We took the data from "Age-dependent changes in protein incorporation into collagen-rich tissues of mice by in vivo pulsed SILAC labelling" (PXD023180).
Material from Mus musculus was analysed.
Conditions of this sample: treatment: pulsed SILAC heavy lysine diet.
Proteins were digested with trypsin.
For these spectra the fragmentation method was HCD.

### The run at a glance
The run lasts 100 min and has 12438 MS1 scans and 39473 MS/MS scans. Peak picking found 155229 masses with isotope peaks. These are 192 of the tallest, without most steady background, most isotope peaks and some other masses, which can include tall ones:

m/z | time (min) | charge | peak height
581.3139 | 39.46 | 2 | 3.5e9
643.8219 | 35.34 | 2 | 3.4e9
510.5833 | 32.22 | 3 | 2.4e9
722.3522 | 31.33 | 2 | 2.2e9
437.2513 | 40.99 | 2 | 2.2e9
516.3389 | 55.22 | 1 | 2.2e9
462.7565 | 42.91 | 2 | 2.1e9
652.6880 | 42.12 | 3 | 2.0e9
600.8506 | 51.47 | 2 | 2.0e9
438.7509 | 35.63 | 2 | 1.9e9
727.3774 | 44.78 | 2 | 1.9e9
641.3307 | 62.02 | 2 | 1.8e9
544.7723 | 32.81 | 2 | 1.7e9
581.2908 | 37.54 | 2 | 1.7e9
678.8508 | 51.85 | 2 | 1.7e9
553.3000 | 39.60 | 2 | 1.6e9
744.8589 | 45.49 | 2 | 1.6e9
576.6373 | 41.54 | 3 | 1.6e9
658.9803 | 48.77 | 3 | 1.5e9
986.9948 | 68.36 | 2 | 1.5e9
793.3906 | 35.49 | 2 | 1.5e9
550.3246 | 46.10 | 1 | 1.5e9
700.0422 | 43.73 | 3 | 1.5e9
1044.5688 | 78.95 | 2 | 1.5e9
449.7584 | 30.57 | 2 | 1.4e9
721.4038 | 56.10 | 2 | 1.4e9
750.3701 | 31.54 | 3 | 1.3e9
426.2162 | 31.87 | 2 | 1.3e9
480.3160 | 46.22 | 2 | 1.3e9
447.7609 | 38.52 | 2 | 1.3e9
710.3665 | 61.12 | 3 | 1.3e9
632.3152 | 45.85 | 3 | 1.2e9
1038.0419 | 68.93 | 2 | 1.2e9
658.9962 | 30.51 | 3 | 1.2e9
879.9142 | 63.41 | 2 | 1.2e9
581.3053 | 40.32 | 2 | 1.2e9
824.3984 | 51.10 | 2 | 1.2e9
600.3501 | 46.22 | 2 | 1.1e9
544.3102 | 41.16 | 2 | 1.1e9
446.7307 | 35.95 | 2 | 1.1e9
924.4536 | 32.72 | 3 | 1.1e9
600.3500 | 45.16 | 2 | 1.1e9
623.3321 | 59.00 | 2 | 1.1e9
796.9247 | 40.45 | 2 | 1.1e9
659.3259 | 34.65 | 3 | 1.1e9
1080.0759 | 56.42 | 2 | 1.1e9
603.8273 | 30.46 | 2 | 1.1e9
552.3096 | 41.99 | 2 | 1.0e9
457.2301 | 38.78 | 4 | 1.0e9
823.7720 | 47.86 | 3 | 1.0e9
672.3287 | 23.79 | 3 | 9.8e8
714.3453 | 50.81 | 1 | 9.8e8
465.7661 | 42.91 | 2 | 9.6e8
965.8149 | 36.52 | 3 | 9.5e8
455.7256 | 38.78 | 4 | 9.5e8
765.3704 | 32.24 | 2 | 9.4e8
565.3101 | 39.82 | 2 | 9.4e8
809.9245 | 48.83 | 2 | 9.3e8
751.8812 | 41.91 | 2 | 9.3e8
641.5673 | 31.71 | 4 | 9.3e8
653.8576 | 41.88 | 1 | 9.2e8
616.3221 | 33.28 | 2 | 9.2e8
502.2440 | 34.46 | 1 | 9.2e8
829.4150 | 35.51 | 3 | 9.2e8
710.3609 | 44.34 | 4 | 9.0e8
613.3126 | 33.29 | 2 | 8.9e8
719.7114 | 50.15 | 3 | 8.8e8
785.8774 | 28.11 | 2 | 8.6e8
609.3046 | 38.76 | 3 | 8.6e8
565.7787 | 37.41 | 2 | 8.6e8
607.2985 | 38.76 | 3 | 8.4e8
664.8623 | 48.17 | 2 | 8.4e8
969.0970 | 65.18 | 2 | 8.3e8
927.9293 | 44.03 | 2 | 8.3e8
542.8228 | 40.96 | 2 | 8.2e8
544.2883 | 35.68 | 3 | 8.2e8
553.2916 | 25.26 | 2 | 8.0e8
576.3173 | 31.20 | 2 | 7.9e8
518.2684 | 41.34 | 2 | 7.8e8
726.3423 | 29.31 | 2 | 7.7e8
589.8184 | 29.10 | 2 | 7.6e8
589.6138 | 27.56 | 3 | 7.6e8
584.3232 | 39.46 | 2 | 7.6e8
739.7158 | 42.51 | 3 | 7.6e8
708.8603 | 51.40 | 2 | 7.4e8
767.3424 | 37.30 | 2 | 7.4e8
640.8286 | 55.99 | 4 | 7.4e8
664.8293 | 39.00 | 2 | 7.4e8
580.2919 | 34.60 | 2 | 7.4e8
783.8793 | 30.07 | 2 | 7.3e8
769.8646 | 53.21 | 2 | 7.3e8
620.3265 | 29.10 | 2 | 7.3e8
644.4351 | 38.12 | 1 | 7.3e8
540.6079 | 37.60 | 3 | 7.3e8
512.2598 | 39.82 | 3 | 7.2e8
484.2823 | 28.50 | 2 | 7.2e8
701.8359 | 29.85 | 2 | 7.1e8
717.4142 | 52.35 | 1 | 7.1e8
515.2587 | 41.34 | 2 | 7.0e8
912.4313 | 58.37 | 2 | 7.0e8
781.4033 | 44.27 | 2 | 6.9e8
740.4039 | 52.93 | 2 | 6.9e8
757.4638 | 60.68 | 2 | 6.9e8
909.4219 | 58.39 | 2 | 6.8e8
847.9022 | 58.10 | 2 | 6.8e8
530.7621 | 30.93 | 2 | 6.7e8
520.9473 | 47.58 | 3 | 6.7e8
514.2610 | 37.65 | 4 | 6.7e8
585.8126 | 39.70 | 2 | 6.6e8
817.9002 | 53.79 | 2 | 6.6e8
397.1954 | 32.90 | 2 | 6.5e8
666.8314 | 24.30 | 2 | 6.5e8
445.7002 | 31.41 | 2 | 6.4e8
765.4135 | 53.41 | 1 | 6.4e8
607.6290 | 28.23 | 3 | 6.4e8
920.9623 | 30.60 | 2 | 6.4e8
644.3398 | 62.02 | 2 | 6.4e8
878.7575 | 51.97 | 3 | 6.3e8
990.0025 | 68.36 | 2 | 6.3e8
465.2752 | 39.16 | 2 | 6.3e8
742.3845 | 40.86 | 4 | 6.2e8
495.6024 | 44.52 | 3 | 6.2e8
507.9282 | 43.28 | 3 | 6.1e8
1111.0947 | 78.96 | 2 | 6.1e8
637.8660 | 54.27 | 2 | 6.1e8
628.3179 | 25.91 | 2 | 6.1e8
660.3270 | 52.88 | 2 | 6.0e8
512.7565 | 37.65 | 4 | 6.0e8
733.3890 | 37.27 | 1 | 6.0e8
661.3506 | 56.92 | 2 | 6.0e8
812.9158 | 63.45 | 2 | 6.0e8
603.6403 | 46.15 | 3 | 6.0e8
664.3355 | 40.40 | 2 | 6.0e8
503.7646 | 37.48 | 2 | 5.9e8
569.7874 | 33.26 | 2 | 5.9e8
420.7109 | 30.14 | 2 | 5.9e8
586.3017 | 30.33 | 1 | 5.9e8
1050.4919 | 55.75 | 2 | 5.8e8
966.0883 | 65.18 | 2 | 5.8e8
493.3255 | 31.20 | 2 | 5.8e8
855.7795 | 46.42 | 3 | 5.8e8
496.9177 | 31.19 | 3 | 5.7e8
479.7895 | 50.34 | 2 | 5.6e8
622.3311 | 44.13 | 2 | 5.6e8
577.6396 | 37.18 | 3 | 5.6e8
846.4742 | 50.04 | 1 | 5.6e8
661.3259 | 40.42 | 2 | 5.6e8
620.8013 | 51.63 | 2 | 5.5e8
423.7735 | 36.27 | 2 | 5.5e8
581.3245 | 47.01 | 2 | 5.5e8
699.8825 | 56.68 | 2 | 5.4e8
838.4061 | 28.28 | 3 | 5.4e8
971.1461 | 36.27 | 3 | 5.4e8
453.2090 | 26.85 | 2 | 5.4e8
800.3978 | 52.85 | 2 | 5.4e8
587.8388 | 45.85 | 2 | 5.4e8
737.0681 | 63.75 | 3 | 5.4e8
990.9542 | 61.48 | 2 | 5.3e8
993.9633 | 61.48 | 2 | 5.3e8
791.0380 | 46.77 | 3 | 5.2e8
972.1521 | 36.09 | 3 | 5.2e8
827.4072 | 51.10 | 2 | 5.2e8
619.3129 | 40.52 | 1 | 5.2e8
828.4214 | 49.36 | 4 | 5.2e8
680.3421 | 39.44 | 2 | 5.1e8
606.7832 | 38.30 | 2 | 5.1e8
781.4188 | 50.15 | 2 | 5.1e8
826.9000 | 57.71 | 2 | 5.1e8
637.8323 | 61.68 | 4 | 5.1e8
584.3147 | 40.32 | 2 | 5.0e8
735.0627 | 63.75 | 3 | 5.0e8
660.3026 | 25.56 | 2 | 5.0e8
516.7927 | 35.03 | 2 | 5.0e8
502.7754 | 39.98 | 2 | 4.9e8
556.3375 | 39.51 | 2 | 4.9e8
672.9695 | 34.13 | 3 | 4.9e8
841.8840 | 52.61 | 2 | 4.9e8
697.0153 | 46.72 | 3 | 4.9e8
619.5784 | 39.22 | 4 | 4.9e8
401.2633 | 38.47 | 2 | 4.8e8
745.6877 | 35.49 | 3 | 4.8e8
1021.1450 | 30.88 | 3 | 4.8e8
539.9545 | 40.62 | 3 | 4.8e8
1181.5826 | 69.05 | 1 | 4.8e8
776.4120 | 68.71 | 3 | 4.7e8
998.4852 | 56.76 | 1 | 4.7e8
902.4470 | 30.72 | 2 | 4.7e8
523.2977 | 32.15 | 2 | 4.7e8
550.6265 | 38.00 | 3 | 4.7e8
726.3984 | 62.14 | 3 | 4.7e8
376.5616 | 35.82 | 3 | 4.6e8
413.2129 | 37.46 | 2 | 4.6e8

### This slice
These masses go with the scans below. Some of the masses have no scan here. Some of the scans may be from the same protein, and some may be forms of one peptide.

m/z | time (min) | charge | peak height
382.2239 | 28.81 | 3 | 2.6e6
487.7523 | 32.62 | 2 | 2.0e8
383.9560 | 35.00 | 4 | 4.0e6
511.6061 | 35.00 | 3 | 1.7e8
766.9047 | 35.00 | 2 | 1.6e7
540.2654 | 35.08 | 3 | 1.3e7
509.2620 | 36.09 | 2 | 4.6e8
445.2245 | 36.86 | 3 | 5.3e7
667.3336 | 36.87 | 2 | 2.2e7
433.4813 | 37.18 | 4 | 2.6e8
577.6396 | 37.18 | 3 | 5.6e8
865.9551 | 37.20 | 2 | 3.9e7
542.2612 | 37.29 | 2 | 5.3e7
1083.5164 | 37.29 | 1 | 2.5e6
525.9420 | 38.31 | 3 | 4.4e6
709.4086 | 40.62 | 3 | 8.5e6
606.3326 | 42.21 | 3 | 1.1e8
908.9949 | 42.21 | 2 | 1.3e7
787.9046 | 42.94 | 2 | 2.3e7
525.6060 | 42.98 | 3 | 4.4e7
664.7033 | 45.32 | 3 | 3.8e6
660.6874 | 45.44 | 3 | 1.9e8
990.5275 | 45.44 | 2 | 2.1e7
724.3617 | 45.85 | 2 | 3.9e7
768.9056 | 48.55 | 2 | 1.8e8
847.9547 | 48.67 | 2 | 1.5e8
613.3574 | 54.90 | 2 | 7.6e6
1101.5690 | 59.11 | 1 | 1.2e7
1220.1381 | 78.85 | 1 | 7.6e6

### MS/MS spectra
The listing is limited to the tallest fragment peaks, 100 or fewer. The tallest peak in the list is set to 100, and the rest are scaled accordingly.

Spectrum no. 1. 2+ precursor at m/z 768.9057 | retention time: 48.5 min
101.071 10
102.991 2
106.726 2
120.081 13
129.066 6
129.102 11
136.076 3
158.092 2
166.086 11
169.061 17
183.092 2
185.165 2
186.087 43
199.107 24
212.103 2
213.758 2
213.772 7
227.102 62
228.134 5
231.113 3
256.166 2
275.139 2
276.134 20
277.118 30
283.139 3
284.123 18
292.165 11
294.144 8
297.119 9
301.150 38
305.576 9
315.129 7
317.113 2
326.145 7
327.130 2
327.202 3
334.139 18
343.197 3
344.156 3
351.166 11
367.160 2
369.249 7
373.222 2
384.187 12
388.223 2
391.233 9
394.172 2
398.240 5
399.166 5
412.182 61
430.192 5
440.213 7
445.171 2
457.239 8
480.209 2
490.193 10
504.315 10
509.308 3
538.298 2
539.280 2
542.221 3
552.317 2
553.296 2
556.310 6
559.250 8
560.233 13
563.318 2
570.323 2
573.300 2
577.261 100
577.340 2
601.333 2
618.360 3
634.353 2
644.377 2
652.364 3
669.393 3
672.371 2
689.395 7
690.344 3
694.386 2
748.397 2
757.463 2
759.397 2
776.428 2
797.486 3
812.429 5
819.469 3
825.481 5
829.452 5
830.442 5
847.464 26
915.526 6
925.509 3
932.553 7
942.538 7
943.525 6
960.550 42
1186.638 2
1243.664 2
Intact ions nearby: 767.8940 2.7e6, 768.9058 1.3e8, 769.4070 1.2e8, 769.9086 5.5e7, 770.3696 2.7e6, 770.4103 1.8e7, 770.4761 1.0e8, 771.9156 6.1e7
Peak assignments: 166.09 -> y1, 294.14 -> y2, 351.17 -> y3, 480.21 -> y4, 577.26 -> y5, 690.34 -> y6, 292.17 -> b2, 391.23 -> b3, 504.32 -> b4, 618.36 -> b5, 689.40 -> b6, 776.43 -> b7, 847.46 -> b8, 960.55 -> b9, 1186.64 -> b11, 1243.66 -> b12, 276.13 -> y2-H2O, 277.12 -> y2-NH3, 334.14 -> y3-NH3, 559.25 -> y5-H2O, 560.23 -> y5-NH3, 275.14 -> b2-NH3, 373.22 -> b3-H2O, 601.33 -> b5-NH3, 672.37 -> b6-NH3, 759.40 -> b7-NH3, 829.45 -> b8-H2O, 830.44 -> b8-NH3, 942.54 -> b9-H2O, 943.53 -> b9-NH3, 819.47 -> a8, 932.55 -> a9, 158.09 -> internal-NA-CO, 186.09 -> internal-NA, 199.11 -> internal-PE-CO, 227.10 -> internal-PE, 228.13 -> internal-LN, 284.12 -> internal-PEG, 297.12 -> internal-EGQ-H2O, 315.13 -> internal-EGQ, 327.20 -> internal-VLN, 343.20 -> internal-ASAI, 344.16 -> internal-NASA, 398.24 -> internal-VLNA, 412.18 -> internal-PEGQ, 101.07 -> imm. Q, 120.08 -> imm. F, 136.08 -> imm. Y
Proposed peptide: YKVLNASAIPEGQF (99%)
Protein: Myosin-4 (Myh4, Q5SX39) (or a close relative)

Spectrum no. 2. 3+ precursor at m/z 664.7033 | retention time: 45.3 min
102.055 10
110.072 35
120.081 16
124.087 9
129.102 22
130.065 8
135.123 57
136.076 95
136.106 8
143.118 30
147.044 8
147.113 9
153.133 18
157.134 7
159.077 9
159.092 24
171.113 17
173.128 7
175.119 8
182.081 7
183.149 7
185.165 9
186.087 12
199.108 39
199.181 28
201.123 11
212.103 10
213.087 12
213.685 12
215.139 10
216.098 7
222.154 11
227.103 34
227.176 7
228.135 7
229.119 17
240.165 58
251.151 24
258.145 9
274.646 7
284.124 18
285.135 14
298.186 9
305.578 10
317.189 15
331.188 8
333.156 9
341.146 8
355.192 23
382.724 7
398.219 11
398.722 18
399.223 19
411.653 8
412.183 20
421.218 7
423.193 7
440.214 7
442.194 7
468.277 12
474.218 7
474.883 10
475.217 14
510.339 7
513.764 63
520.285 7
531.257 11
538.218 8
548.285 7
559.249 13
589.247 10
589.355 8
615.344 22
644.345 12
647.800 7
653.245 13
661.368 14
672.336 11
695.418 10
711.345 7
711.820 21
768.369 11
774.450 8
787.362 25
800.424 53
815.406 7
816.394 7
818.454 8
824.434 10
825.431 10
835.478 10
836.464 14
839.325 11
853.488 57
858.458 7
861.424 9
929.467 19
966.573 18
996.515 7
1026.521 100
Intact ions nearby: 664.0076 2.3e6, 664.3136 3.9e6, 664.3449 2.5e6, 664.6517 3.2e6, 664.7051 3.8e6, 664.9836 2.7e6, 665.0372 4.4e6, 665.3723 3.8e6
Peak assignments: 153.13 -> y1, 240.17 -> y2, 355.19 -> y3, 468.28 -> y4, 615.34 -> y5, 800.42 -> y7, 929.47 -> y8, 1026.52 -> y9, 513.76 -> y9++, 298.19 -> b2, 510.34 -> b4, 695.42 -> b6, 853.49 -> b8, 966.57 -> b9, 135.12 -> y1-H2O, 136.11 -> y1-NH3, 222.15 -> y2-H2O, 382.72 -> b7-H2O++, 835.48 -> b8-H2O, 836.46 -> b8-NH3, 284.12 -> internal-PEG, 333.16 -> internal-GQF, 412.18 -> internal-PEGQ, 559.25 -> internal-PEGQF, 672.34 -> internal-PEGQFI, 102.06 -> imm. E, 120.08 -> imm. F, 136.08 -> imm. Y
Proposed peptide: YK(+6.02)VLNASAIPEGQFIDSK(+6.02) (99%)
Protein: Myosin-4 (Myh4, Q5SX39) (or a close relative)

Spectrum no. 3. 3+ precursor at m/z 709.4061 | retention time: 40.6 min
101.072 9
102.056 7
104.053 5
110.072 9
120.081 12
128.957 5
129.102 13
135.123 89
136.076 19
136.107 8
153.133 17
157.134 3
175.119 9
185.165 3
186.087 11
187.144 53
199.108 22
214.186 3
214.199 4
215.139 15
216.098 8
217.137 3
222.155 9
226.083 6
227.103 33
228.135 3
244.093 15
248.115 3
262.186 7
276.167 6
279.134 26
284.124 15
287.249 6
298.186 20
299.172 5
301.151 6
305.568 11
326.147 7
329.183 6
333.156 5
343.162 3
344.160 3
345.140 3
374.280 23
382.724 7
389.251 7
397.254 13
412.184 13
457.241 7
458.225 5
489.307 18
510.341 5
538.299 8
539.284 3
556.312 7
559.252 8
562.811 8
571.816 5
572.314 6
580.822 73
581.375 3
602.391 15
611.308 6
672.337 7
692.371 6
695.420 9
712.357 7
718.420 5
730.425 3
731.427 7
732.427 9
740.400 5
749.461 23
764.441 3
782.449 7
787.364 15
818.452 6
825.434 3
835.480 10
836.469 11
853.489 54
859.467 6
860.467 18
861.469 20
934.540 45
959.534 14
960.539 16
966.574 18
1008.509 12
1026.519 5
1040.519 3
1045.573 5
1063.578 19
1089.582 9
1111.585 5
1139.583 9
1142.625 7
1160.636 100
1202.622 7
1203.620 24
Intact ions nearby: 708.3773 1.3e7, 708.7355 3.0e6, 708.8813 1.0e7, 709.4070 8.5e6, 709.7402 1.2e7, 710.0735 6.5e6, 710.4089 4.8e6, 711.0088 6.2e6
Compared with scan 2, the neutral mass is about 134.11 Da heavier. The peaks in common include scan 2's b2, b4, b6, b8, b9 and y1. Shifted by that mass: scan 2's y2 to 374.28 (y3 here), y3 to 489.31 (y4 here), y4 to 602.39 (y5 here), y5 to 749.46 (y6 here), y7 to 934.54 (y8 here).
Peak assignments: 153.13 -> y1, 287.25 -> y2, 374.28 -> y3, 489.31 -> y4, 602.39 -> y5, 749.46 -> y6, 934.54 -> y8, 1063.58 -> y9, 1160.64 -> y10, 580.82 -> y10++, 298.19 -> b2, 397.25 -> b3, 510.34 -> b4, 695.42 -> b6, 782.45 -> b7, 853.49 -> b8, 966.57 -> b9, 135.12 -> y1-H2O, 136.11 -> y1-NH3, 732.43 -> y6-NH3, 1045.57 -> y9-H2O, 1142.63 -> y10-H2O, 571.82 -> y10-H2O++, 572.31 -> y10-NH3++, 764.44 -> b7-H2O, 382.72 -> b7-H2O++, 835.48 -> b8-H2O, 836.47 -> b8-NH3, 186.09 -> internal-NA, 199.11 -> internal-PE-CO, 222.16 -> internal-SK(+6.02), 227.10 -> internal-PE, 228.14 -> internal-LN, 284.12 -> internal-PEG, 299.17 -> internal-LNA, 333.16 -> internal-GQF, 344.16 -> internal-NASA, 412.18 -> internal-PEGQ, 559.25 -> internal-PEGQF, 672.34 -> internal-PEGQFI, 101.07 -> imm. Q, 102.06 -> imm. E, 120.08 -> imm. F, 136.08 -> imm. Y
Proposed peptide: YK(+6.02)VLNASAIPEGQFIDSK(+6.02)K(+6.02) (99%)
Protein: Myosin-4 (Myh4, Q5SX39) (or a close relative)

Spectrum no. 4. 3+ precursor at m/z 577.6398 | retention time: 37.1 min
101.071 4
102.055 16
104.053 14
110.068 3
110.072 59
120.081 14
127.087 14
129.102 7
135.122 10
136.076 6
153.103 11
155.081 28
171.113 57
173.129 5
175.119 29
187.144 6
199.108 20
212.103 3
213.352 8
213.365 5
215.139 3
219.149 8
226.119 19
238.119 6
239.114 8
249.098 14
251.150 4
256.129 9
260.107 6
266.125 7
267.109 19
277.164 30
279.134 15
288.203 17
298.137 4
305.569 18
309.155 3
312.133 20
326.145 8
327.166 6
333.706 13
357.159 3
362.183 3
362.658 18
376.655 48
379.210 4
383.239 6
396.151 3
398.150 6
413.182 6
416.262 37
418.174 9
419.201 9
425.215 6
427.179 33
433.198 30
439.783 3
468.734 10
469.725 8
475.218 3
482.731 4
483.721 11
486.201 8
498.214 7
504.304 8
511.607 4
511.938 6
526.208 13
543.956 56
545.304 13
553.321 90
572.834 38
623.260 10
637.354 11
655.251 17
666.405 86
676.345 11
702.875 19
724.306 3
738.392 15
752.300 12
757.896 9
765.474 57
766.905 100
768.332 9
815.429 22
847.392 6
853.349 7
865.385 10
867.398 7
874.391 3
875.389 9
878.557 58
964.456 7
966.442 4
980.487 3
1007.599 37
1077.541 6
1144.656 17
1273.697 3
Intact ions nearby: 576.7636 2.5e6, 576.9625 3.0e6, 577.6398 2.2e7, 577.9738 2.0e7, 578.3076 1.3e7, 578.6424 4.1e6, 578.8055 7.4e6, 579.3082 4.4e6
Peak assignments: 175.12 -> y1, 288.20 -> y2, 416.26 -> y3, 553.32 -> y4, 277.16 -> y4++, 666.41 -> y5, 333.71 -> y5++, 765.47 -> y6, 383.24 -> y6++, 878.56 -> y7, 439.78 -> y7++, 1007.60 -> y8, 504.30 -> y8++, 1144.66 -> y9, 572.83 -> y9++, 1273.70 -> y10, 637.35 -> y10++, 702.88 -> y11++, 738.39 -> y12++, 766.91 -> y13++, 511.61 -> y13+++, 815.43 -> y14++, 543.96 -> y14+++, 199.11 -> b2, 256.13 -> b3, 327.17 -> b4, 724.31 -> b7, 362.66 -> b7++, 853.35 -> b8, 427.18 -> b8++, 966.44 -> b9, 483.72 -> b9++, 757.90 -> y13-H2O++, 238.12 -> b3-H2O, 309.16 -> b4-H2O, 418.17 -> b8-H2O++, 171.11 -> a2, 127.09 -> internal-PG-CO, 155.08 -> internal-PG, 226.12 -> internal-PGA, 239.11 -> internal-EH-CO, 249.10 -> internal-EH-H2O, 251.15 -> internal-LH, 260.11 -> internal-GAM, 266.13 -> internal-HQ, 267.11 -> internal-EH, 357.16 -> internal-PGAM, 379.21 -> internal-LHQ, 396.15 -> internal-EHE, 398.15 -> internal-MEH, 486.20 -> internal-PGAME, 623.26 -> internal-PGAMEH, 101.07 -> imm. Q, 102.06 -> imm. E, 104.05 -> imm. M, 110.07 -> imm. H, 511.94 -> y13+++ iso1
Proposed peptide: TPGAMEHELVLHQLR (99%)
Protein: Myosin-4 (Myh4, Q5SX39) (or a close relative)

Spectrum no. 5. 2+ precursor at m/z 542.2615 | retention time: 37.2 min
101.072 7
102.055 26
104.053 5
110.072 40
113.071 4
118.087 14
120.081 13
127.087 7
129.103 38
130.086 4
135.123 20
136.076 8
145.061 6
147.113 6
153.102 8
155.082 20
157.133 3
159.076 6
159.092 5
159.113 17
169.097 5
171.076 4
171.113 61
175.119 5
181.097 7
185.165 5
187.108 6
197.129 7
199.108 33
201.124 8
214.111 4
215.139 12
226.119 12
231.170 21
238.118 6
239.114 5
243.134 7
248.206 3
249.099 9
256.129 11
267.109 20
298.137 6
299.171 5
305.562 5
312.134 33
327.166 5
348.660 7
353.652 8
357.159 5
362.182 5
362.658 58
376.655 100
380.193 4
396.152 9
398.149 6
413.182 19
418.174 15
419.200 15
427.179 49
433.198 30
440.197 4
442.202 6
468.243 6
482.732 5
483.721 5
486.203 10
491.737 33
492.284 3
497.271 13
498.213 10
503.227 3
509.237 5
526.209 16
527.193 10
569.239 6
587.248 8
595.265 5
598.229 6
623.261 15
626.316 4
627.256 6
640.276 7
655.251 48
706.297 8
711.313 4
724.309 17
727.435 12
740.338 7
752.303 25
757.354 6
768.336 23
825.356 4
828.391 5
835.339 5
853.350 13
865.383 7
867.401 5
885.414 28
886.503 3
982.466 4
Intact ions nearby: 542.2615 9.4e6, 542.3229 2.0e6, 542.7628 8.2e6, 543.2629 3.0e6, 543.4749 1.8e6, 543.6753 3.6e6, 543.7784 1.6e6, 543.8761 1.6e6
Relative to scan 4, the neutral mass is about 647.39 Da lighter. Shared peaks include scan 4's b2, b3, b4, b7, b7++, b8, b8++ and b9++. Moved by the same mass, divided by the ion's charge: that scan's y6 to 118.09 (y1 here), y7 to 231.17 (y2 here), y9 to 497.27 (y4 here), y10 to 626.32 (y5 here), y14++ to 491.74 (y9++ here).
Peak assignments: 118.09 -> y1, 231.17 -> y2, 497.27 -> y4, 626.32 -> y5, 757.35 -> y6, 828.39 -> y7, 885.41 -> y8, 982.47 -> y9, 491.74 -> y9++, 199.11 -> b2, 256.13 -> b3, 327.17 -> b4, 587.25 -> b6, 724.31 -> b7, 362.66 -> b7++, 853.35 -> b8, 427.18 -> b8++, 483.72 -> b9++, 867.40 -> y8-H2O, 482.73 -> y9-H2O++, 181.10 -> b2-H2O, 238.12 -> b3-H2O, 440.20 -> b5-H2O, 569.24 -> b6-H2O, 706.30 -> b7-H2O, 353.65 -> b7-H2O++, 835.34 -> b8-H2O, 418.17 -> b8-H2O++, 171.11 -> a2, 299.17 -> a4, 825.36 -> a8, 226.12 -> internal-PGA, 357.16 -> internal-PGAM, 362.18 -> internal-HEL-H2O, 380.19 -> internal-HEL, 396.15 -> internal-EHE, 398.15 -> internal-MEH, 486.20 -> internal-PGAME, 509.24 -> internal-EHEL, 527.19 -> internal-MEHE, 623.26 -> internal-PGAMEH, 102.06 -> imm. E, 104.05 -> imm. M, 110.07 -> imm. H
Proposed peptide: TPGAMEHELV (99%)
Protein: Myosin-4 (Myh4, Q5SX39) (or a close relative)

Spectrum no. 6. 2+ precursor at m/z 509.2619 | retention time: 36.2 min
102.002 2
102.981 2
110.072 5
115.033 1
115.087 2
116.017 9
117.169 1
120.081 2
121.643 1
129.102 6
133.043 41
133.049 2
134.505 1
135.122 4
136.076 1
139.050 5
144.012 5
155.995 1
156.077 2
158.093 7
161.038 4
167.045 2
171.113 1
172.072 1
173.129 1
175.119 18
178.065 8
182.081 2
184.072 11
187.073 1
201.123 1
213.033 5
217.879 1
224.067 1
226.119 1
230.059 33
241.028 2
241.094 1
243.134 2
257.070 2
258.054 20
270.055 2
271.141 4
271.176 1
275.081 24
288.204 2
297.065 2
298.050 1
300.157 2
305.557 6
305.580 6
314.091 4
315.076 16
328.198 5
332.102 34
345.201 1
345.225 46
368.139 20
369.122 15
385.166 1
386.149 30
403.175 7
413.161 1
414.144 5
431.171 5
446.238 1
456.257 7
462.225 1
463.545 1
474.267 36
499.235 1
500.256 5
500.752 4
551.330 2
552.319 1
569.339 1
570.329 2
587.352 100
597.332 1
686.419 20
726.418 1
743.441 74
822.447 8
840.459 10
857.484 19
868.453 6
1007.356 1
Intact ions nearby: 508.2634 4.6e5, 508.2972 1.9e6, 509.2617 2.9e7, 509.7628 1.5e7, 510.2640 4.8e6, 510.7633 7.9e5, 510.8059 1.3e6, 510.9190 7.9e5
Peak assignments: 175.12 -> y1, 288.20 -> y2, 345.23 -> y3, 474.27 -> y4, 587.35 -> y5, 686.42 -> y6, 743.44 -> y7, 857.48 -> y8, 275.08 -> b2, 332.10 -> b3, 431.17 -> b4, 158.09 -> y1-NH3, 271.18 -> y2-NH3, 328.20 -> y3-NH3, 456.26 -> y4-H2O, 569.34 -> y5-H2O, 570.33 -> y5-NH3, 726.42 -> y7-NH3, 840.46 -> y8-NH3, 257.07 -> b2-H2O, 258.05 -> b2-NH3, 314.09 -> b3-H2O, 315.08 -> b3-NH3, 413.16 -> b4-H2O, 414.14 -> b4-NH3, 133.04 -> a1, 403.18 -> a4, 500.26 -> precursor-H2O++, 500.75 -> precursor-NH3++, 171.11 -> internal-GI, 172.07 -> internal-NG, 187.07 -> internal-EG, 243.13 -> internal-LE, 271.14 -> internal-NGV, 300.16 -> internal-LEG
Proposed peptide: C(+57.02)NGVLEGIR (99%)
Protein: Myosin-4 (Myh4, Q5SX39) (or a close relative)

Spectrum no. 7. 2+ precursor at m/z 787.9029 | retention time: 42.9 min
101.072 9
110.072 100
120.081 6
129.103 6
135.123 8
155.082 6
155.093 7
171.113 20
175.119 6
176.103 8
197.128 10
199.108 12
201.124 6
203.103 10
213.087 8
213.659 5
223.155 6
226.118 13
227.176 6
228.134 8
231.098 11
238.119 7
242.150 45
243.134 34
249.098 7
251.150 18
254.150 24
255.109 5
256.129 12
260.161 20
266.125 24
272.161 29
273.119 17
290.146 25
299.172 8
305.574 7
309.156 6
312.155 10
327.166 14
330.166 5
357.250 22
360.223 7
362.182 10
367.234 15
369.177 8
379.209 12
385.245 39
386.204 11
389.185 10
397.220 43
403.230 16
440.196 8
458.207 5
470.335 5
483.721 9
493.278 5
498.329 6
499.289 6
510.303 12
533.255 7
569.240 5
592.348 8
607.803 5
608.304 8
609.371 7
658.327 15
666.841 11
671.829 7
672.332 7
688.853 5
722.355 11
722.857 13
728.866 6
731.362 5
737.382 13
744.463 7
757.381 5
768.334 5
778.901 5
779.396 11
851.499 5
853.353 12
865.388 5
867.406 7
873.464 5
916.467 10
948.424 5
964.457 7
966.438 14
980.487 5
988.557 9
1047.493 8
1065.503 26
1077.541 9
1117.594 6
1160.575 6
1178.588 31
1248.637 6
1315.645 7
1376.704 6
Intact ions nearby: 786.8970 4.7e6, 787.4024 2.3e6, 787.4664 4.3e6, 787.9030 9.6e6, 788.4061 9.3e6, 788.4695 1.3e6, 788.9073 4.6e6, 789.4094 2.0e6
Relative to scan 4, this peptide measures about 156.11 Da lighter. Shared peaks include that scan's b2, b3, b4, b8, b9 and b9++. Shifted by that mass: that scan's y3 to 260.16 (y2 here), y4 to 397.22 (y3 here), y5 to 510.30 (y4 here), y6 to 609.37 (y5 here), y8 to 851.50 (y7 here).
Peak assignments: 260.16 -> y2, 397.22 -> y3, 510.30 -> y4, 609.37 -> y5, 851.50 -> y7, 988.56 -> y8, 1117.59 -> y9, 1248.64 -> y10, 1376.70 -> y12, 688.85 -> y12++, 737.38 -> y13++, 199.11 -> b2, 256.13 -> b3, 327.17 -> b4, 458.21 -> b5, 853.35 -> b8, 966.44 -> b9, 483.72 -> b9++, 1065.50 -> b10, 533.26 -> b10++, 1178.59 -> b11, 1315.65 -> b12, 658.33 -> b12++, 722.36 -> b13++, 242.15 -> y2-H2O, 243.13 -> y2-NH3, 379.21 -> y3-H2O, 493.28 -> y4-NH3, 592.35 -> y5-NH3, 728.87 -> y13-NH3++, 238.12 -> b3-H2O, 309.16 -> b4-H2O, 440.20 -> b5-H2O, 569.24 -> b6-H2O, 948.42 -> b9-H2O, 1047.49 -> b10-H2O, 1160.58 -> b11-H2O, 171.11 -> a2, 228.13 -> a3, 299.17 -> a4, 778.90 -> precursor-H2O++, 779.40 -> precursor-NH3++, 155.08 -> internal-PG, 223.16 -> internal-LH-CO, 226.12 -> internal-PGA, 251.15 -> internal-LH, 266.13 -> internal-HQ, 101.07 -> imm. Q, 110.07 -> imm. H, 722.86 -> b13++ iso1
Proposed peptide: TPGAMEHELVLHQL (99%)
Protein: Myosin-4 (Myh4, Q5SX39) (or a close relative)

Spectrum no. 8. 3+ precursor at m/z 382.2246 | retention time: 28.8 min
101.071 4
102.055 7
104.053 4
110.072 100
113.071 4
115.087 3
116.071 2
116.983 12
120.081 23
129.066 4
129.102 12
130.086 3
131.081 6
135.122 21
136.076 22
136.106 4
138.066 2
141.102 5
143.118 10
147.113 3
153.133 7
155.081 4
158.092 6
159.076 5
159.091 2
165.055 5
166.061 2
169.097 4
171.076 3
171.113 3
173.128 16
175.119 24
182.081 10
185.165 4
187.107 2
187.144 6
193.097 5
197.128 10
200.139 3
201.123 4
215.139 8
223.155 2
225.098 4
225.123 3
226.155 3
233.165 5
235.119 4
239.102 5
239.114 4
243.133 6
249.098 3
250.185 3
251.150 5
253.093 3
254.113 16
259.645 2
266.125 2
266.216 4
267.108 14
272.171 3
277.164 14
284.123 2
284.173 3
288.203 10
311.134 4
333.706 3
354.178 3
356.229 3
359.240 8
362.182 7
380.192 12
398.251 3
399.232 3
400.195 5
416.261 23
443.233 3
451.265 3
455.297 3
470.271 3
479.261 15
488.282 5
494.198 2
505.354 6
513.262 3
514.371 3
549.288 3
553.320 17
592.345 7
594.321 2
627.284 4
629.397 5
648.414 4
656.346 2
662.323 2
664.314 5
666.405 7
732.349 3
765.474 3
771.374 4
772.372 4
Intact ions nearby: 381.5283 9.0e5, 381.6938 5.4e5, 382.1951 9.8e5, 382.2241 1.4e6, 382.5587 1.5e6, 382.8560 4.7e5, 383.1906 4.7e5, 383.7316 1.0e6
Compared with scan 4, this peptide measures about 586.25 Da lighter. The peaks in common include scan 4's y1, y2, y3, y4, y4++, y5, y5++ and y6. Shifted by that mass: scan 4's b8 to 267.11 (b2 here), b9 to 380.19 (b3 here).
Peak assignments: 175.12 -> y1, 288.20 -> y2, 416.26 -> y3, 553.32 -> y4, 277.16 -> y4++, 666.41 -> y5, 333.71 -> y5++, 765.47 -> y6, 267.11 -> b2, 380.19 -> b3, 479.26 -> b4, 592.35 -> b5, 158.09 -> y1-NH3, 398.25 -> y3-H2O, 399.23 -> y3-NH3, 249.10 -> b2-H2O, 362.18 -> b3-H2O, 239.11 -> a2, 451.27 -> a4, 101.07 -> imm. Q, 102.06 -> imm. E, 110.07 -> imm. H
Proposed peptide: HELVLHQLR (99%)
Protein: Myosin-4 (Myh4, Q5SX39) (or a close relative)

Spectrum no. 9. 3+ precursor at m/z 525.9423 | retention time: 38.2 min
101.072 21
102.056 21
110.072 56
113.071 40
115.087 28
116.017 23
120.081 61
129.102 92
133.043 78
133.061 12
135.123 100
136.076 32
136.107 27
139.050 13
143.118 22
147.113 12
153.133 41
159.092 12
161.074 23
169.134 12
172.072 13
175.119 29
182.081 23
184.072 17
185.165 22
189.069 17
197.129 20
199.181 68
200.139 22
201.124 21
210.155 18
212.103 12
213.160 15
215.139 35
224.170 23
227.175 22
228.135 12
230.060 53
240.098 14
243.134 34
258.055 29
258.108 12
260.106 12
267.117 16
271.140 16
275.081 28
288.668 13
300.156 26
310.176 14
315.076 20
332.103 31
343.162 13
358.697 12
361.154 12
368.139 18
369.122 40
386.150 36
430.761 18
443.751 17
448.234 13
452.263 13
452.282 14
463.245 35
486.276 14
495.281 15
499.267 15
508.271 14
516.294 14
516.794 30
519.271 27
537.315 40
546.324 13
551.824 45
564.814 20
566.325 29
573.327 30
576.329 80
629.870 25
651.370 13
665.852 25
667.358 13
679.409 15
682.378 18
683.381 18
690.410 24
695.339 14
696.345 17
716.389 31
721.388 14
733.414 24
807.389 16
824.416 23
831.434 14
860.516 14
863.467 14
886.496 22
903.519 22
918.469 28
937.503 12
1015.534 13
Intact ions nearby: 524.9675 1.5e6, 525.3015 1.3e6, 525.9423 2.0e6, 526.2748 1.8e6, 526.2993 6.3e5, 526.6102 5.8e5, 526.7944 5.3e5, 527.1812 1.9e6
Relative to scan 6, the neutral mass is about 558.30 Da heavier. Recurring here: scan 6's b2 and b3. Shifted by that mass: that scan's y1 to 733.41 (y5 here), y3 to 903.52 (y7 here).
Peak assignments: 147.11 -> y1, 463.25 -> y3, 576.33 -> y4, 288.67 -> y4++, 733.41 -> y5, 903.52 -> y7, 452.26 -> y7++, 573.33 -> y9++, 651.37 -> y11++, 275.08 -> b2, 332.10 -> b3, 129.10 -> y1-H2O, 716.39 -> y5-NH3, 358.70 -> y5-NH3++, 886.50 -> y7-NH3, 443.75 -> y7-NH3++, 1015.53 -> y8-NH3, 508.27 -> y8-NH3++, 564.81 -> y9-NH3++, 258.06 -> b2-NH3, 315.08 -> b3-NH3, 133.04 -> a1, 271.14 -> internal-NGV, 300.16 -> internal-LEG, 102.06 -> imm. E
Proposed peptide: C(+57.02)NGVLEGIR(+0.98)IC(+57.02)RK (90%)
Protein: Myosin-4 (Myh4, Q5SX39) (or a close relative)

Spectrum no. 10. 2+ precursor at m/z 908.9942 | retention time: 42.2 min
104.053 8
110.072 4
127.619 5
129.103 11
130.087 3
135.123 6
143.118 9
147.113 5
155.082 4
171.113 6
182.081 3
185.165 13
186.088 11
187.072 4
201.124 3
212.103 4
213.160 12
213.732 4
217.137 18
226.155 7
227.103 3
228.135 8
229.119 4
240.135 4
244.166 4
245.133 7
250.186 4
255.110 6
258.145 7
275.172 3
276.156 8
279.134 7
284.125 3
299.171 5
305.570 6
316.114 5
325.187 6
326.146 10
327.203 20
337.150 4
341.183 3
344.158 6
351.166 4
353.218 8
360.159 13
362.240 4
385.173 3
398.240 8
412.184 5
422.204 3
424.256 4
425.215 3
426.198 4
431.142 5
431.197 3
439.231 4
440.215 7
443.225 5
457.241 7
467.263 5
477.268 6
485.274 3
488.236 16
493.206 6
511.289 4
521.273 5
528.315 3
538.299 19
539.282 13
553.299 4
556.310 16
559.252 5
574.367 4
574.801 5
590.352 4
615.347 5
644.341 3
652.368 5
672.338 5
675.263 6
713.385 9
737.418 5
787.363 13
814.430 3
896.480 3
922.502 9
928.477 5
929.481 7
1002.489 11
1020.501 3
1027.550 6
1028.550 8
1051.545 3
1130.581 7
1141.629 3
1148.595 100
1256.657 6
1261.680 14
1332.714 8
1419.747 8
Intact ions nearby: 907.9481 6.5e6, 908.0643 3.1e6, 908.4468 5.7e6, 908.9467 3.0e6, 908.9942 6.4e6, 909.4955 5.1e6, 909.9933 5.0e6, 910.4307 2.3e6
Peak assignments: 147.11 -> y1, 362.24 -> y3, 477.27 -> y4, 590.35 -> y5, 737.42 -> y6, 922.50 -> y8, 1051.55 -> y9, 1148.60 -> y10, 574.80 -> y10++, 1261.68 -> y11, 1332.71 -> y12, 1419.75 -> y13, 213.16 -> b2, 327.20 -> b3, 398.24 -> b4, 485.27 -> b5, 556.31 -> b6, 129.10 -> y1-H2O, 130.09 -> y1-NH3, 1130.58 -> y10-H2O, 467.26 -> b5-H2O, 538.30 -> b6-H2O, 539.28 -> b6-NH3, 652.37 -> b7-NH3, 185.17 -> a2, 528.32 -> a6, 284.13 -> internal-PEG, 299.17 -> internal-LNA, 344.16 -> internal-NASA, 412.18 -> internal-PEGQ, 559.25 -> internal-PEGQF, 672.34 -> internal-PEGQFI
Proposed peptide: VLNASAIPEGQFIDSKK (99%)
Protein: Myosin-4 (Myh4, Q5SX39) (or a close relative)
Probable second peptide in the scan: MLDAEDIVNTPKPDEK (2+), giving 245.13 -> b2, 276.16 -> y2, 360.16 -> b3, 431.20 -> b4, 488.24 -> y4, 675.26 -> b6, 713.39 -> y6, 814.43 -> y7, 928.48 -> y8, 1027.55 -> y9

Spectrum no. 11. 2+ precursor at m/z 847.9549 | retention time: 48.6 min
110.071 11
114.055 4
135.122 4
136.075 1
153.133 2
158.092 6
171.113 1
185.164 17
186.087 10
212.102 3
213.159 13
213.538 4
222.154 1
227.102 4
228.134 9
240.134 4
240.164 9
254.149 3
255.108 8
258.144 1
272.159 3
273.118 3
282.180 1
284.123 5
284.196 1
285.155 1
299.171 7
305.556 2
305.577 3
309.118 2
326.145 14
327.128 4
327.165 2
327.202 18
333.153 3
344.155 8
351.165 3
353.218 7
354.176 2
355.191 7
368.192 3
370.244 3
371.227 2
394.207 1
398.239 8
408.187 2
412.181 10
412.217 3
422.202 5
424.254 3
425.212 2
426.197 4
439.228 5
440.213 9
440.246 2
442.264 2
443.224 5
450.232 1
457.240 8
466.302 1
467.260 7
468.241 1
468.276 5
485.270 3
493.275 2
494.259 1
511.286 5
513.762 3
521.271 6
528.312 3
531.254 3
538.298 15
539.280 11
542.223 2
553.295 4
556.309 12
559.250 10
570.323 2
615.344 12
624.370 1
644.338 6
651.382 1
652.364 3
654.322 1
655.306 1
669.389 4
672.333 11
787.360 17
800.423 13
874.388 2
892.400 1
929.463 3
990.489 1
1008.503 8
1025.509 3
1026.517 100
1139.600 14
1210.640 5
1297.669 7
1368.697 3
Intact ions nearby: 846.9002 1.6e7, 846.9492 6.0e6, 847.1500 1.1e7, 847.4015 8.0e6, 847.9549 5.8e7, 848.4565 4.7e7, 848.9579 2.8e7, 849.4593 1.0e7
Relative to scan 2, the neutral mass is about 297.19 Da lighter. The peaks in common include scan 2's y2, y3, y4, y5, y7, y8, y9 and y9++. Moved by the same mass: that scan's b8 to 556.31 (b6 here), b9 to 669.39 (b7 here).
Peak assignments: 153.13 -> y1, 240.16 -> y2, 355.19 -> y3, 468.28 -> y4, 615.34 -> y5, 800.42 -> y7, 929.46 -> y8, 1026.52 -> y9, 513.76 -> y9++, 1139.60 -> y10, 1210.64 -> y11, 1297.67 -> y12, 1368.70 -> y13, 213.16 -> b2, 327.20 -> b3, 398.24 -> b4, 485.27 -> b5, 556.31 -> b6, 669.39 -> b7, 135.12 -> y1-H2O, 222.15 -> y2-H2O, 1008.50 -> y9-H2O, 467.26 -> b5-H2O, 468.24 -> b5-NH3, 538.30 -> b6-H2O, 539.28 -> b6-NH3, 651.38 -> b7-H2O, 652.36 -> b7-NH3, 185.16 -> a2, 370.24 -> a4, 528.31 -> a6, 158.09 -> internal-NA-CO, 186.09 -> internal-NA, 227.10 -> internal-PE, 228.13 -> internal-LN, 254.15 -> internal-SAI-H2O, 255.11 -> internal-NAS-H2O, 272.16 -> internal-SAI, 273.12 -> internal-NAS, 282.18 -> internal-AIP, 284.12 -> internal-PEG, 299.17 -> internal-LNA, 333.15 -> internal-GQF, 344.16 -> internal-NASA, 412.18 -> internal-PEGQ, 559.25 -> internal-PEGQF, 672.33 -> internal-PEGQFI
Proposed peptide: VLNASAIPEGQFIDSK(+6.02) (99%)
Protein: Myosin-4 (Myh4, Q5SX39) (or a close relative)

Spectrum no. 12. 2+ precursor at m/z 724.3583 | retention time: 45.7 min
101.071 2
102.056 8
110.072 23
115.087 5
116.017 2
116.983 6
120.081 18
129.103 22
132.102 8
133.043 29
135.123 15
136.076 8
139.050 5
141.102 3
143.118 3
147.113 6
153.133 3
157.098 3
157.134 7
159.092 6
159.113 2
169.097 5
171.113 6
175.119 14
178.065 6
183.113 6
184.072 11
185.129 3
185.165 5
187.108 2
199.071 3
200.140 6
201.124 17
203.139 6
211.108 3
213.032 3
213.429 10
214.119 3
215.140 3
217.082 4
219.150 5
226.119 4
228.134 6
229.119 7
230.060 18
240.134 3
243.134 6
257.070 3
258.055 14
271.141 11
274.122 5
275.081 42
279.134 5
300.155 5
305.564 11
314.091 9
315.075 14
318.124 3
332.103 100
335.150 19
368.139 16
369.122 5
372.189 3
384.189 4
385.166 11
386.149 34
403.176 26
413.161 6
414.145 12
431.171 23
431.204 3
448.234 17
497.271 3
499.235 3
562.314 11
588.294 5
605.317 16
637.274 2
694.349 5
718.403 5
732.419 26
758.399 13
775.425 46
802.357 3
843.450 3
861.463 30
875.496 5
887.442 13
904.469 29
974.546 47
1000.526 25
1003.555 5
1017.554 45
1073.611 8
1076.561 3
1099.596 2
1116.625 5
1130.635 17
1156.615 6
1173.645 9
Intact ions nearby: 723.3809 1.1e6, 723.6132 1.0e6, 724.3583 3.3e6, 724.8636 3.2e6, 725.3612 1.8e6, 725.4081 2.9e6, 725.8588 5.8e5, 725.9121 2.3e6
Against scan 9, this peptide measures about 128.10 Da lighter. The peaks in common include scan 9's b2 and b3. Shifted by that mass: scan 9's y3 to 335.15 (y2 here), y4 to 448.23 (y3 here), y5 to 605.32 (y4 here), y7 to 775.43 (y6 here).
Peak assignments: 175.12 -> y1, 335.15 -> y2, 448.23 -> y3, 605.32 -> y4, 718.40 -> y5, 775.43 -> y6, 904.47 -> y7, 1017.55 -> y8, 1116.63 -> y9, 1173.65 -> y10, 275.08 -> b2, 332.10 -> b3, 431.17 -> b4, 318.12 -> y2-NH3, 431.20 -> y3-NH3, 588.29 -> y4-NH3, 758.40 -> y6-NH3, 887.44 -> y7-NH3, 1000.53 -> y8-NH3, 1099.60 -> y9-NH3, 1156.62 -> y10-NH3, 257.07 -> b2-H2O, 258.06 -> b2-NH3, 314.09 -> b3-H2O, 315.08 -> b3-NH3, 413.16 -> b4-H2O, 414.15 -> b4-NH3, 133.04 -> a1, 403.18 -> a4, 129.10 -> internal-GV-CO, 143.12 -> internal-GI-CO, 157.10 -> internal-GV, 171.11 -> internal-GI, 215.14 -> internal-LE-CO, 243.13 -> internal-LE, 271.14 -> internal-NGV, 274.12 -> internal-IC(+57.02), 300.16 -> internal-LEG, 102.06 -> imm. E
Proposed peptide: C(+57.02)NGVLEGIR(+0.98)IC(+57.02)R (90%)
Protein: Myosin-4 (Myh4, Q5SX39) (or a close relative)

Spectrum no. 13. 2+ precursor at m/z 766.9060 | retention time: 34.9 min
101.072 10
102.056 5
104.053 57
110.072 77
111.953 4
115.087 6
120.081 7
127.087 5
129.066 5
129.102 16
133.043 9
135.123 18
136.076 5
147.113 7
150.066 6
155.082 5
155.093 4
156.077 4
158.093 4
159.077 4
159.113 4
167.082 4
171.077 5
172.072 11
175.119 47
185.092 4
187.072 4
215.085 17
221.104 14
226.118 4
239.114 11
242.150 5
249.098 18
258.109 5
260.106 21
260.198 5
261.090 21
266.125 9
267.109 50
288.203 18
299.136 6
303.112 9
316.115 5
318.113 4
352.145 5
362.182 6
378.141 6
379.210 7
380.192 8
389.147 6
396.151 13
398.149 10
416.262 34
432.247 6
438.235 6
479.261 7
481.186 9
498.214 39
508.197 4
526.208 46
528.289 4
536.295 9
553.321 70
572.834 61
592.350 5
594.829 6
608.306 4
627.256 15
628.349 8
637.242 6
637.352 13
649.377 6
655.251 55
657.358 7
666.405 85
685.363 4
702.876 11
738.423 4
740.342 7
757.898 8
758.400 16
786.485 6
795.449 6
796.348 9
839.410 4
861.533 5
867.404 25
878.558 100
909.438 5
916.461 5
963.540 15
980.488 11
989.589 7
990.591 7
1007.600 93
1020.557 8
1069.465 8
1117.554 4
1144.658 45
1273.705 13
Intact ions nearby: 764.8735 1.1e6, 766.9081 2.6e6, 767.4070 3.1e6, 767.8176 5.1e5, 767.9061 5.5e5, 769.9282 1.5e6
Compared with scan 4, the neutral mass is about 198.10 Da lighter. The peaks in common include scan 4's y5, y7, y8, y9, y9++, y10, y10++ and y11++. Shifted by that mass: scan 4's b4 to 129.07 (b2 here), b7 to 526.21 (b5 here), b8 to 655.25 (b6 here).
Peak assignments: 175.12 -> y1, 288.20 -> y2, 416.26 -> y3, 553.32 -> y4, 666.41 -> y5, 878.56 -> y7, 1007.60 -> y8, 1144.66 -> y9, 572.83 -> y9++, 1273.71 -> y10, 637.35 -> y10++, 702.88 -> y11++, 129.07 -> b2, 260.11 -> b3, 389.15 -> b4, 526.21 -> b5, 655.25 -> b6, 867.40 -> b8, 980.49 -> b9, 1117.55 -> b10, 158.09 -> y1-NH3, 536.30 -> y4-NH3, 649.38 -> y5-NH3, 861.53 -> y7-NH3, 989.59 -> y8-H2O, 628.35 -> y10-H2O++, 508.20 -> b5-H2O, 637.24 -> b6-H2O, 101.07 -> a2, 498.21 -> a5, 627.26 -> a6, 839.41 -> a8, 757.90 -> precursor-H2O++, 239.11 -> internal-EH-CO, 242.15 -> internal-QL, 249.10 -> internal-EH-H2O, 261.09 -> internal-ME, 266.13 -> internal-HQ, 267.11 -> internal-EH, 362.18 -> internal-HEL-H2O, 378.14 -> internal-EHE-H2O, 379.21 -> internal-LHQ, 380.19 -> internal-HEL, 396.15 -> internal-EHE, 398.15 -> internal-MEH, 479.26 -> internal-HELV, 102.06 -> imm. E, 104.05 -> imm. M, 110.07 -> imm. H, 990.59 -> y8-H2O iso1
Proposed peptide: GAMEHELVLHQLR (99%)
Protein: Myosin-4 (Myh4, Q5SX39) (or a close relative)

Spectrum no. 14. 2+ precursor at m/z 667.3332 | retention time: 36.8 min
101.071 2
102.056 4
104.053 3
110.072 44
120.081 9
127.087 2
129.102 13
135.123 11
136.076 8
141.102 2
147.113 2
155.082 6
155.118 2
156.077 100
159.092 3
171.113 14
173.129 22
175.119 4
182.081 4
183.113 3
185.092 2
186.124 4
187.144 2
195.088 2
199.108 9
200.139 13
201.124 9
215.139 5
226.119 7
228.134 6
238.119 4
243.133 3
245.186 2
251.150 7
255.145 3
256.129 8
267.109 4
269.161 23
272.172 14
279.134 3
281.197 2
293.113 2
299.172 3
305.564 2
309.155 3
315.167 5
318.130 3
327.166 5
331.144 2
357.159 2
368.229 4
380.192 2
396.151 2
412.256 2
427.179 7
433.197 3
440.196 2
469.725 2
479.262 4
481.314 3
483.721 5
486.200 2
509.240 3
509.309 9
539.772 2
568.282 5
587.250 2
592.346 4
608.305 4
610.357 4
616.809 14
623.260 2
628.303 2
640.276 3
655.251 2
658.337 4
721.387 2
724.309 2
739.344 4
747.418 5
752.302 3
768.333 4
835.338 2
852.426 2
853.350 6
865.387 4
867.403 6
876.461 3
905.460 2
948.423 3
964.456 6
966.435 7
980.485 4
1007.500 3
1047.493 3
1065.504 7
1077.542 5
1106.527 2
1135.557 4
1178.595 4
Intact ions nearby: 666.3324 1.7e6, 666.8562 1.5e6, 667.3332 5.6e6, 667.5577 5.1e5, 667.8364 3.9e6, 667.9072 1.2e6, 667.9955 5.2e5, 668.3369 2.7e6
Relative to scan 7, this peptide measures about 241.14 Da lighter. Shared peaks include that scan's b2, b3, b4, b8, b9, b9++, b10 and b11. Moved by the same mass: scan 7's y3 to 156.08 (y1 here), y4 to 269.16 (y2 here), y5 to 368.23 (y3 here), y7 to 610.36 (y5 here), y8 to 747.42 (y6 here).
Peak assignments: 156.08 -> y1, 269.16 -> y2, 368.23 -> y3, 481.31 -> y4, 610.36 -> y5, 747.42 -> y6, 876.46 -> y7, 1007.50 -> y8, 539.77 -> y9++, 1135.56 -> y10, 568.28 -> y10++, 616.81 -> y11++, 199.11 -> b2, 256.13 -> b3, 327.17 -> b4, 587.25 -> b6, 724.31 -> b7, 853.35 -> b8, 427.18 -> b8++, 966.44 -> b9, 483.72 -> b9++, 1065.50 -> b10, 1178.60 -> b11, 251.15 -> y2-H2O, 592.35 -> y5-H2O, 238.12 -> b3-H2O, 309.16 -> b4-H2O, 440.20 -> b5-H2O, 835.34 -> b8-H2O, 948.42 -> b9-H2O, 1047.49 -> b10-H2O, 171.11 -> a2, 228.13 -> a3, 299.17 -> a4, 127.09 -> internal-PG-CO, 155.08 -> internal-PG, 215.14 -> internal-EL-CO, 226.12 -> internal-PGA, 243.13 -> internal-EL, 267.11 -> internal-EH, 357.16 -> internal-PGAM, 380.19 -> internal-HEL, 396.15 -> internal-EHE, 479.26 -> internal-HELV, 486.20 -> internal-PGAME, 623.26 -> internal-PGAMEH, 102.06 -> imm. E, 104.05 -> imm. M, 110.07 -> imm. H
Proposed peptide: TPGAMEHELVLH (99%)
Protein: Myosin-4 (Myh4, Q5SX39) (or a close relative)

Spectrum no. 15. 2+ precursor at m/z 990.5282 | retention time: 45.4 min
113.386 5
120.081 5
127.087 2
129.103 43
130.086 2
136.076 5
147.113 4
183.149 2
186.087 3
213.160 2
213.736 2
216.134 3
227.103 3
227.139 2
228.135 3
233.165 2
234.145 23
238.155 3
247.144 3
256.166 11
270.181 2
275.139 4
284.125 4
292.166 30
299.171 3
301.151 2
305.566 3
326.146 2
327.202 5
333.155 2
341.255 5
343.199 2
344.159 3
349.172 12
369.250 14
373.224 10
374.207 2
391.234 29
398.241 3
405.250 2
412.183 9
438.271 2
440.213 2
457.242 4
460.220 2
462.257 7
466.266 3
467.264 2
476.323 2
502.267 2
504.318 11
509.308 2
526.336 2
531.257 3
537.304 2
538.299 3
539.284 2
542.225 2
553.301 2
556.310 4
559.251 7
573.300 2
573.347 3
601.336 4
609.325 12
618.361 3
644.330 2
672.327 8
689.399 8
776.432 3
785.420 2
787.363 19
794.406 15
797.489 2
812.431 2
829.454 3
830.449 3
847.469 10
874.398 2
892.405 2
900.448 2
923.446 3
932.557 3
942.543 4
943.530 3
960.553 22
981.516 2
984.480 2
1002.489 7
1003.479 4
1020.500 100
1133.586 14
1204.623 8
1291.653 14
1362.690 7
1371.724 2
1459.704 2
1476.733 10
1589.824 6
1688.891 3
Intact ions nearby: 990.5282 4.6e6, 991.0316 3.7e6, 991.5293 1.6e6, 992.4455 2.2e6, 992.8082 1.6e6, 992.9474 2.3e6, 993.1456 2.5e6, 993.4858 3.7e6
Compared with scan 1, the neutral mass is about 443.24 Da heavier. Recurring here: scan 1's b2, b3, b4, b5, b6, b7, b8 and b9. Shifted by that mass: scan 1's y1 to 609.33 (y5 here), y3 to 794.41 (y7 here), y4 to 923.45 (y8 here), y5 to 1020.50 (y9 here), y6 to 1133.59 (y10 here).
Peak assignments: 147.11 -> y1, 234.15 -> y2, 349.17 -> y3, 462.26 -> y4, 609.33 -> y5, 794.41 -> y7, 923.45 -> y8, 1020.50 -> y9, 1133.59 -> y10, 1204.62 -> y11, 1291.65 -> y12, 1362.69 -> y13, 1476.73 -> y14, 1589.82 -> y15, 1688.89 -> y16, 292.17 -> b2, 391.23 -> b3, 504.32 -> b4, 618.36 -> b5, 689.40 -> b6, 776.43 -> b7, 847.47 -> b8, 960.55 -> b9, 1371.72 -> b13, 129.10 -> y1-H2O, 130.09 -> y1-NH3, 216.13 -> y2-H2O, 1002.49 -> y9-H2O, 1003.48 -> y9-NH3, 1459.70 -> y14-NH3, 275.14 -> b2-NH3, 373.22 -> b3-H2O, 374.21 -> b3-NH3, 601.34 -> b5-NH3, 829.45 -> b8-H2O, 830.45 -> b8-NH3, 942.54 -> b9-H2O, 943.53 -> b9-NH3, 476.32 -> a4, 932.56 -> a9, 981.52 -> precursor-H2O++, 186.09 -> internal-NA, 213.16 -> internal-VL, 227.10 -> internal-PE, 228.14 -> internal-LN, 284.13 -> internal-PEG, 299.17 -> internal-LNA, 327.20 -> internal-VLN, 333.16 -> internal-GQF, 341.26 -> internal-KVL, 343.20 -> internal-ASAI, 344.16 -> internal-NASA, 398.24 -> internal-VLNA, 412.18 -> internal-PEGQ, 559.25 -> internal-PEGQF, 120.08 -> imm. F, 136.08 -> imm. Y
Proposed peptide: YKVLNASAIPEGQFIDSK (99%)
Protein: Myosin-4 (Myh4, Q5SX39) (or a close relative)

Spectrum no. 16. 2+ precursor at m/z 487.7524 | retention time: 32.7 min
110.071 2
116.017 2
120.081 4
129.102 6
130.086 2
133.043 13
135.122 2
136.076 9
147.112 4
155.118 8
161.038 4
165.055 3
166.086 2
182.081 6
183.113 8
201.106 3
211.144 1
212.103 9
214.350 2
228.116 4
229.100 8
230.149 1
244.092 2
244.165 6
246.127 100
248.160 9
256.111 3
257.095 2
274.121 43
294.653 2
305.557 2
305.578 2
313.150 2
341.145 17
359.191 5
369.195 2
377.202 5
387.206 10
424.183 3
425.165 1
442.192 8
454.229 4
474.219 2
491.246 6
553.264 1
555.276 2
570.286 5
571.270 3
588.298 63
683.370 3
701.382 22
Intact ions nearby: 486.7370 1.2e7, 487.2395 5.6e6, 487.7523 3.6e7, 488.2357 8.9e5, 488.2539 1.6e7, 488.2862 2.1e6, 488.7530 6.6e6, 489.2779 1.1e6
Peak assignments: 147.11 -> y1, 248.16 -> y2, 377.20 -> y3, 491.25 -> y4, 246.13 -> y4++, 588.30 -> y5, 294.65 -> y5++, 701.38 -> y6, 274.12 -> b2, 387.21 -> b3, 129.10 -> y1-H2O, 130.09 -> y1-NH3, 230.15 -> y2-H2O, 359.19 -> y3-H2O, 474.22 -> y4-NH3, 570.29 -> y5-H2O, 571.27 -> y5-NH3, 683.37 -> y6-H2O, 256.11 -> b2-H2O, 369.20 -> b3-H2O, 133.04 -> a1, 211.14 -> internal-IP, 212.10 -> internal-PN, 244.09 -> internal-NE, 341.15 -> internal-PNE, 442.19 -> internal-PNET, 454.23 -> internal-IPNE
Proposed peptide: C(+57.02)IIPNETK (50%) / C(+57.02)LIPNETK (50%)
The sequence fits with Ile and with Leu.
Protein: Myosin-4 (Myh4, Q5SX39) (or a close relative)

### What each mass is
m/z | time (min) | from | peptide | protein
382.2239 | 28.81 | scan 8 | HELVLHQLR | Myh4 (or a close relative)
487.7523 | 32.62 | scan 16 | C(+57.02)IIPNETK (I or L uncertain) | Myh4 (or a close relative)
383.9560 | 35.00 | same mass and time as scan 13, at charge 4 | GAMEHELVLHQLR | Myh4 (or a close relative)
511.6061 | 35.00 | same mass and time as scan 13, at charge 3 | GAMEHELVLHQLR | Myh4 (or a close relative)
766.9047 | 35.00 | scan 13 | GAMEHELVLHQLR | Myh4 (or a close relative)
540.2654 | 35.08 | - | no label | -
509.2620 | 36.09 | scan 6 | C(+57.02)NGVLEGIR | Myh4 (or a close relative)
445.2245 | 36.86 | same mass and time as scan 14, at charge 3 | TPGAMEHELVLH | Myh4 (or a close relative)
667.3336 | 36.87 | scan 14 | TPGAMEHELVLH | Myh4 (or a close relative)
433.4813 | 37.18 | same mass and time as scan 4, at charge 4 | TPGAMEHELVLHQLR | Myh4 (or a close relative)
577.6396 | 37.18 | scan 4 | TPGAMEHELVLHQLR | Myh4 (or a close relative)
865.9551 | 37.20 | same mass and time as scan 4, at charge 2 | TPGAMEHELVLHQLR | Myh4 (or a close relative)
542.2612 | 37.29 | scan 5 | TPGAMEHELV | Myh4 (or a close relative)
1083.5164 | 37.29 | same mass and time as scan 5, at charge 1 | TPGAMEHELV | Myh4 (or a close relative)
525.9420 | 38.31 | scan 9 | C(+57.02)NGVLEGIR(+0.98)IC(+57.02)RK | Myh4 (or a close relative)
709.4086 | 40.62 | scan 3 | YK(+6.02)VLNASAIPEGQFIDSK(+6.02)K(+6.02) | Myh4 (or a close relative)
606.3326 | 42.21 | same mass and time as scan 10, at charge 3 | VLNASAIPEGQFIDSKK | Myh4 (or a close relative)
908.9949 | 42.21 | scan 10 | VLNASAIPEGQFIDSKK | Myh4 (or a close relative)
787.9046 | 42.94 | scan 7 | TPGAMEHELVLHQL | Myh4 (or a close relative)
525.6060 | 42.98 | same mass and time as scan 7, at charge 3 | TPGAMEHELVLHQL | Myh4 (or a close relative)
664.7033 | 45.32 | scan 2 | YK(+6.02)VLNASAIPEGQFIDSK(+6.02) | Myh4 (or a close relative)
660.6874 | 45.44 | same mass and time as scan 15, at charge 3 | YKVLNASAIPEGQFIDSK | Myh4 (or a close relative)
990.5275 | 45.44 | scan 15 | YKVLNASAIPEGQFIDSK | Myh4 (or a close relative)
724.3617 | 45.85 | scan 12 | C(+57.02)NGVLEGIR(+0.98)IC(+57.02)R | Myh4 (or a close relative)
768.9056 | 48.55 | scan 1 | YKVLNASAIPEGQF | Myh4 (or a close relative)
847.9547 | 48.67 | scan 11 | VLNASAIPEGQFIDSK(+6.02) | Myh4 (or a close relative)
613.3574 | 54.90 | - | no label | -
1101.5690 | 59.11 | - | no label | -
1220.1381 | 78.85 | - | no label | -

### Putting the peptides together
- Scans 1, 2, 3, 4, 5, 6, 7, 8, 9, 10, 11, 12, 13, 14, 15 and 16: 15 peptides of Myosin-4 (Myh4, Q5SX39). These scans cover residues 676-711 and 726-744 of its 1939 residues. Each could also come from a close relative.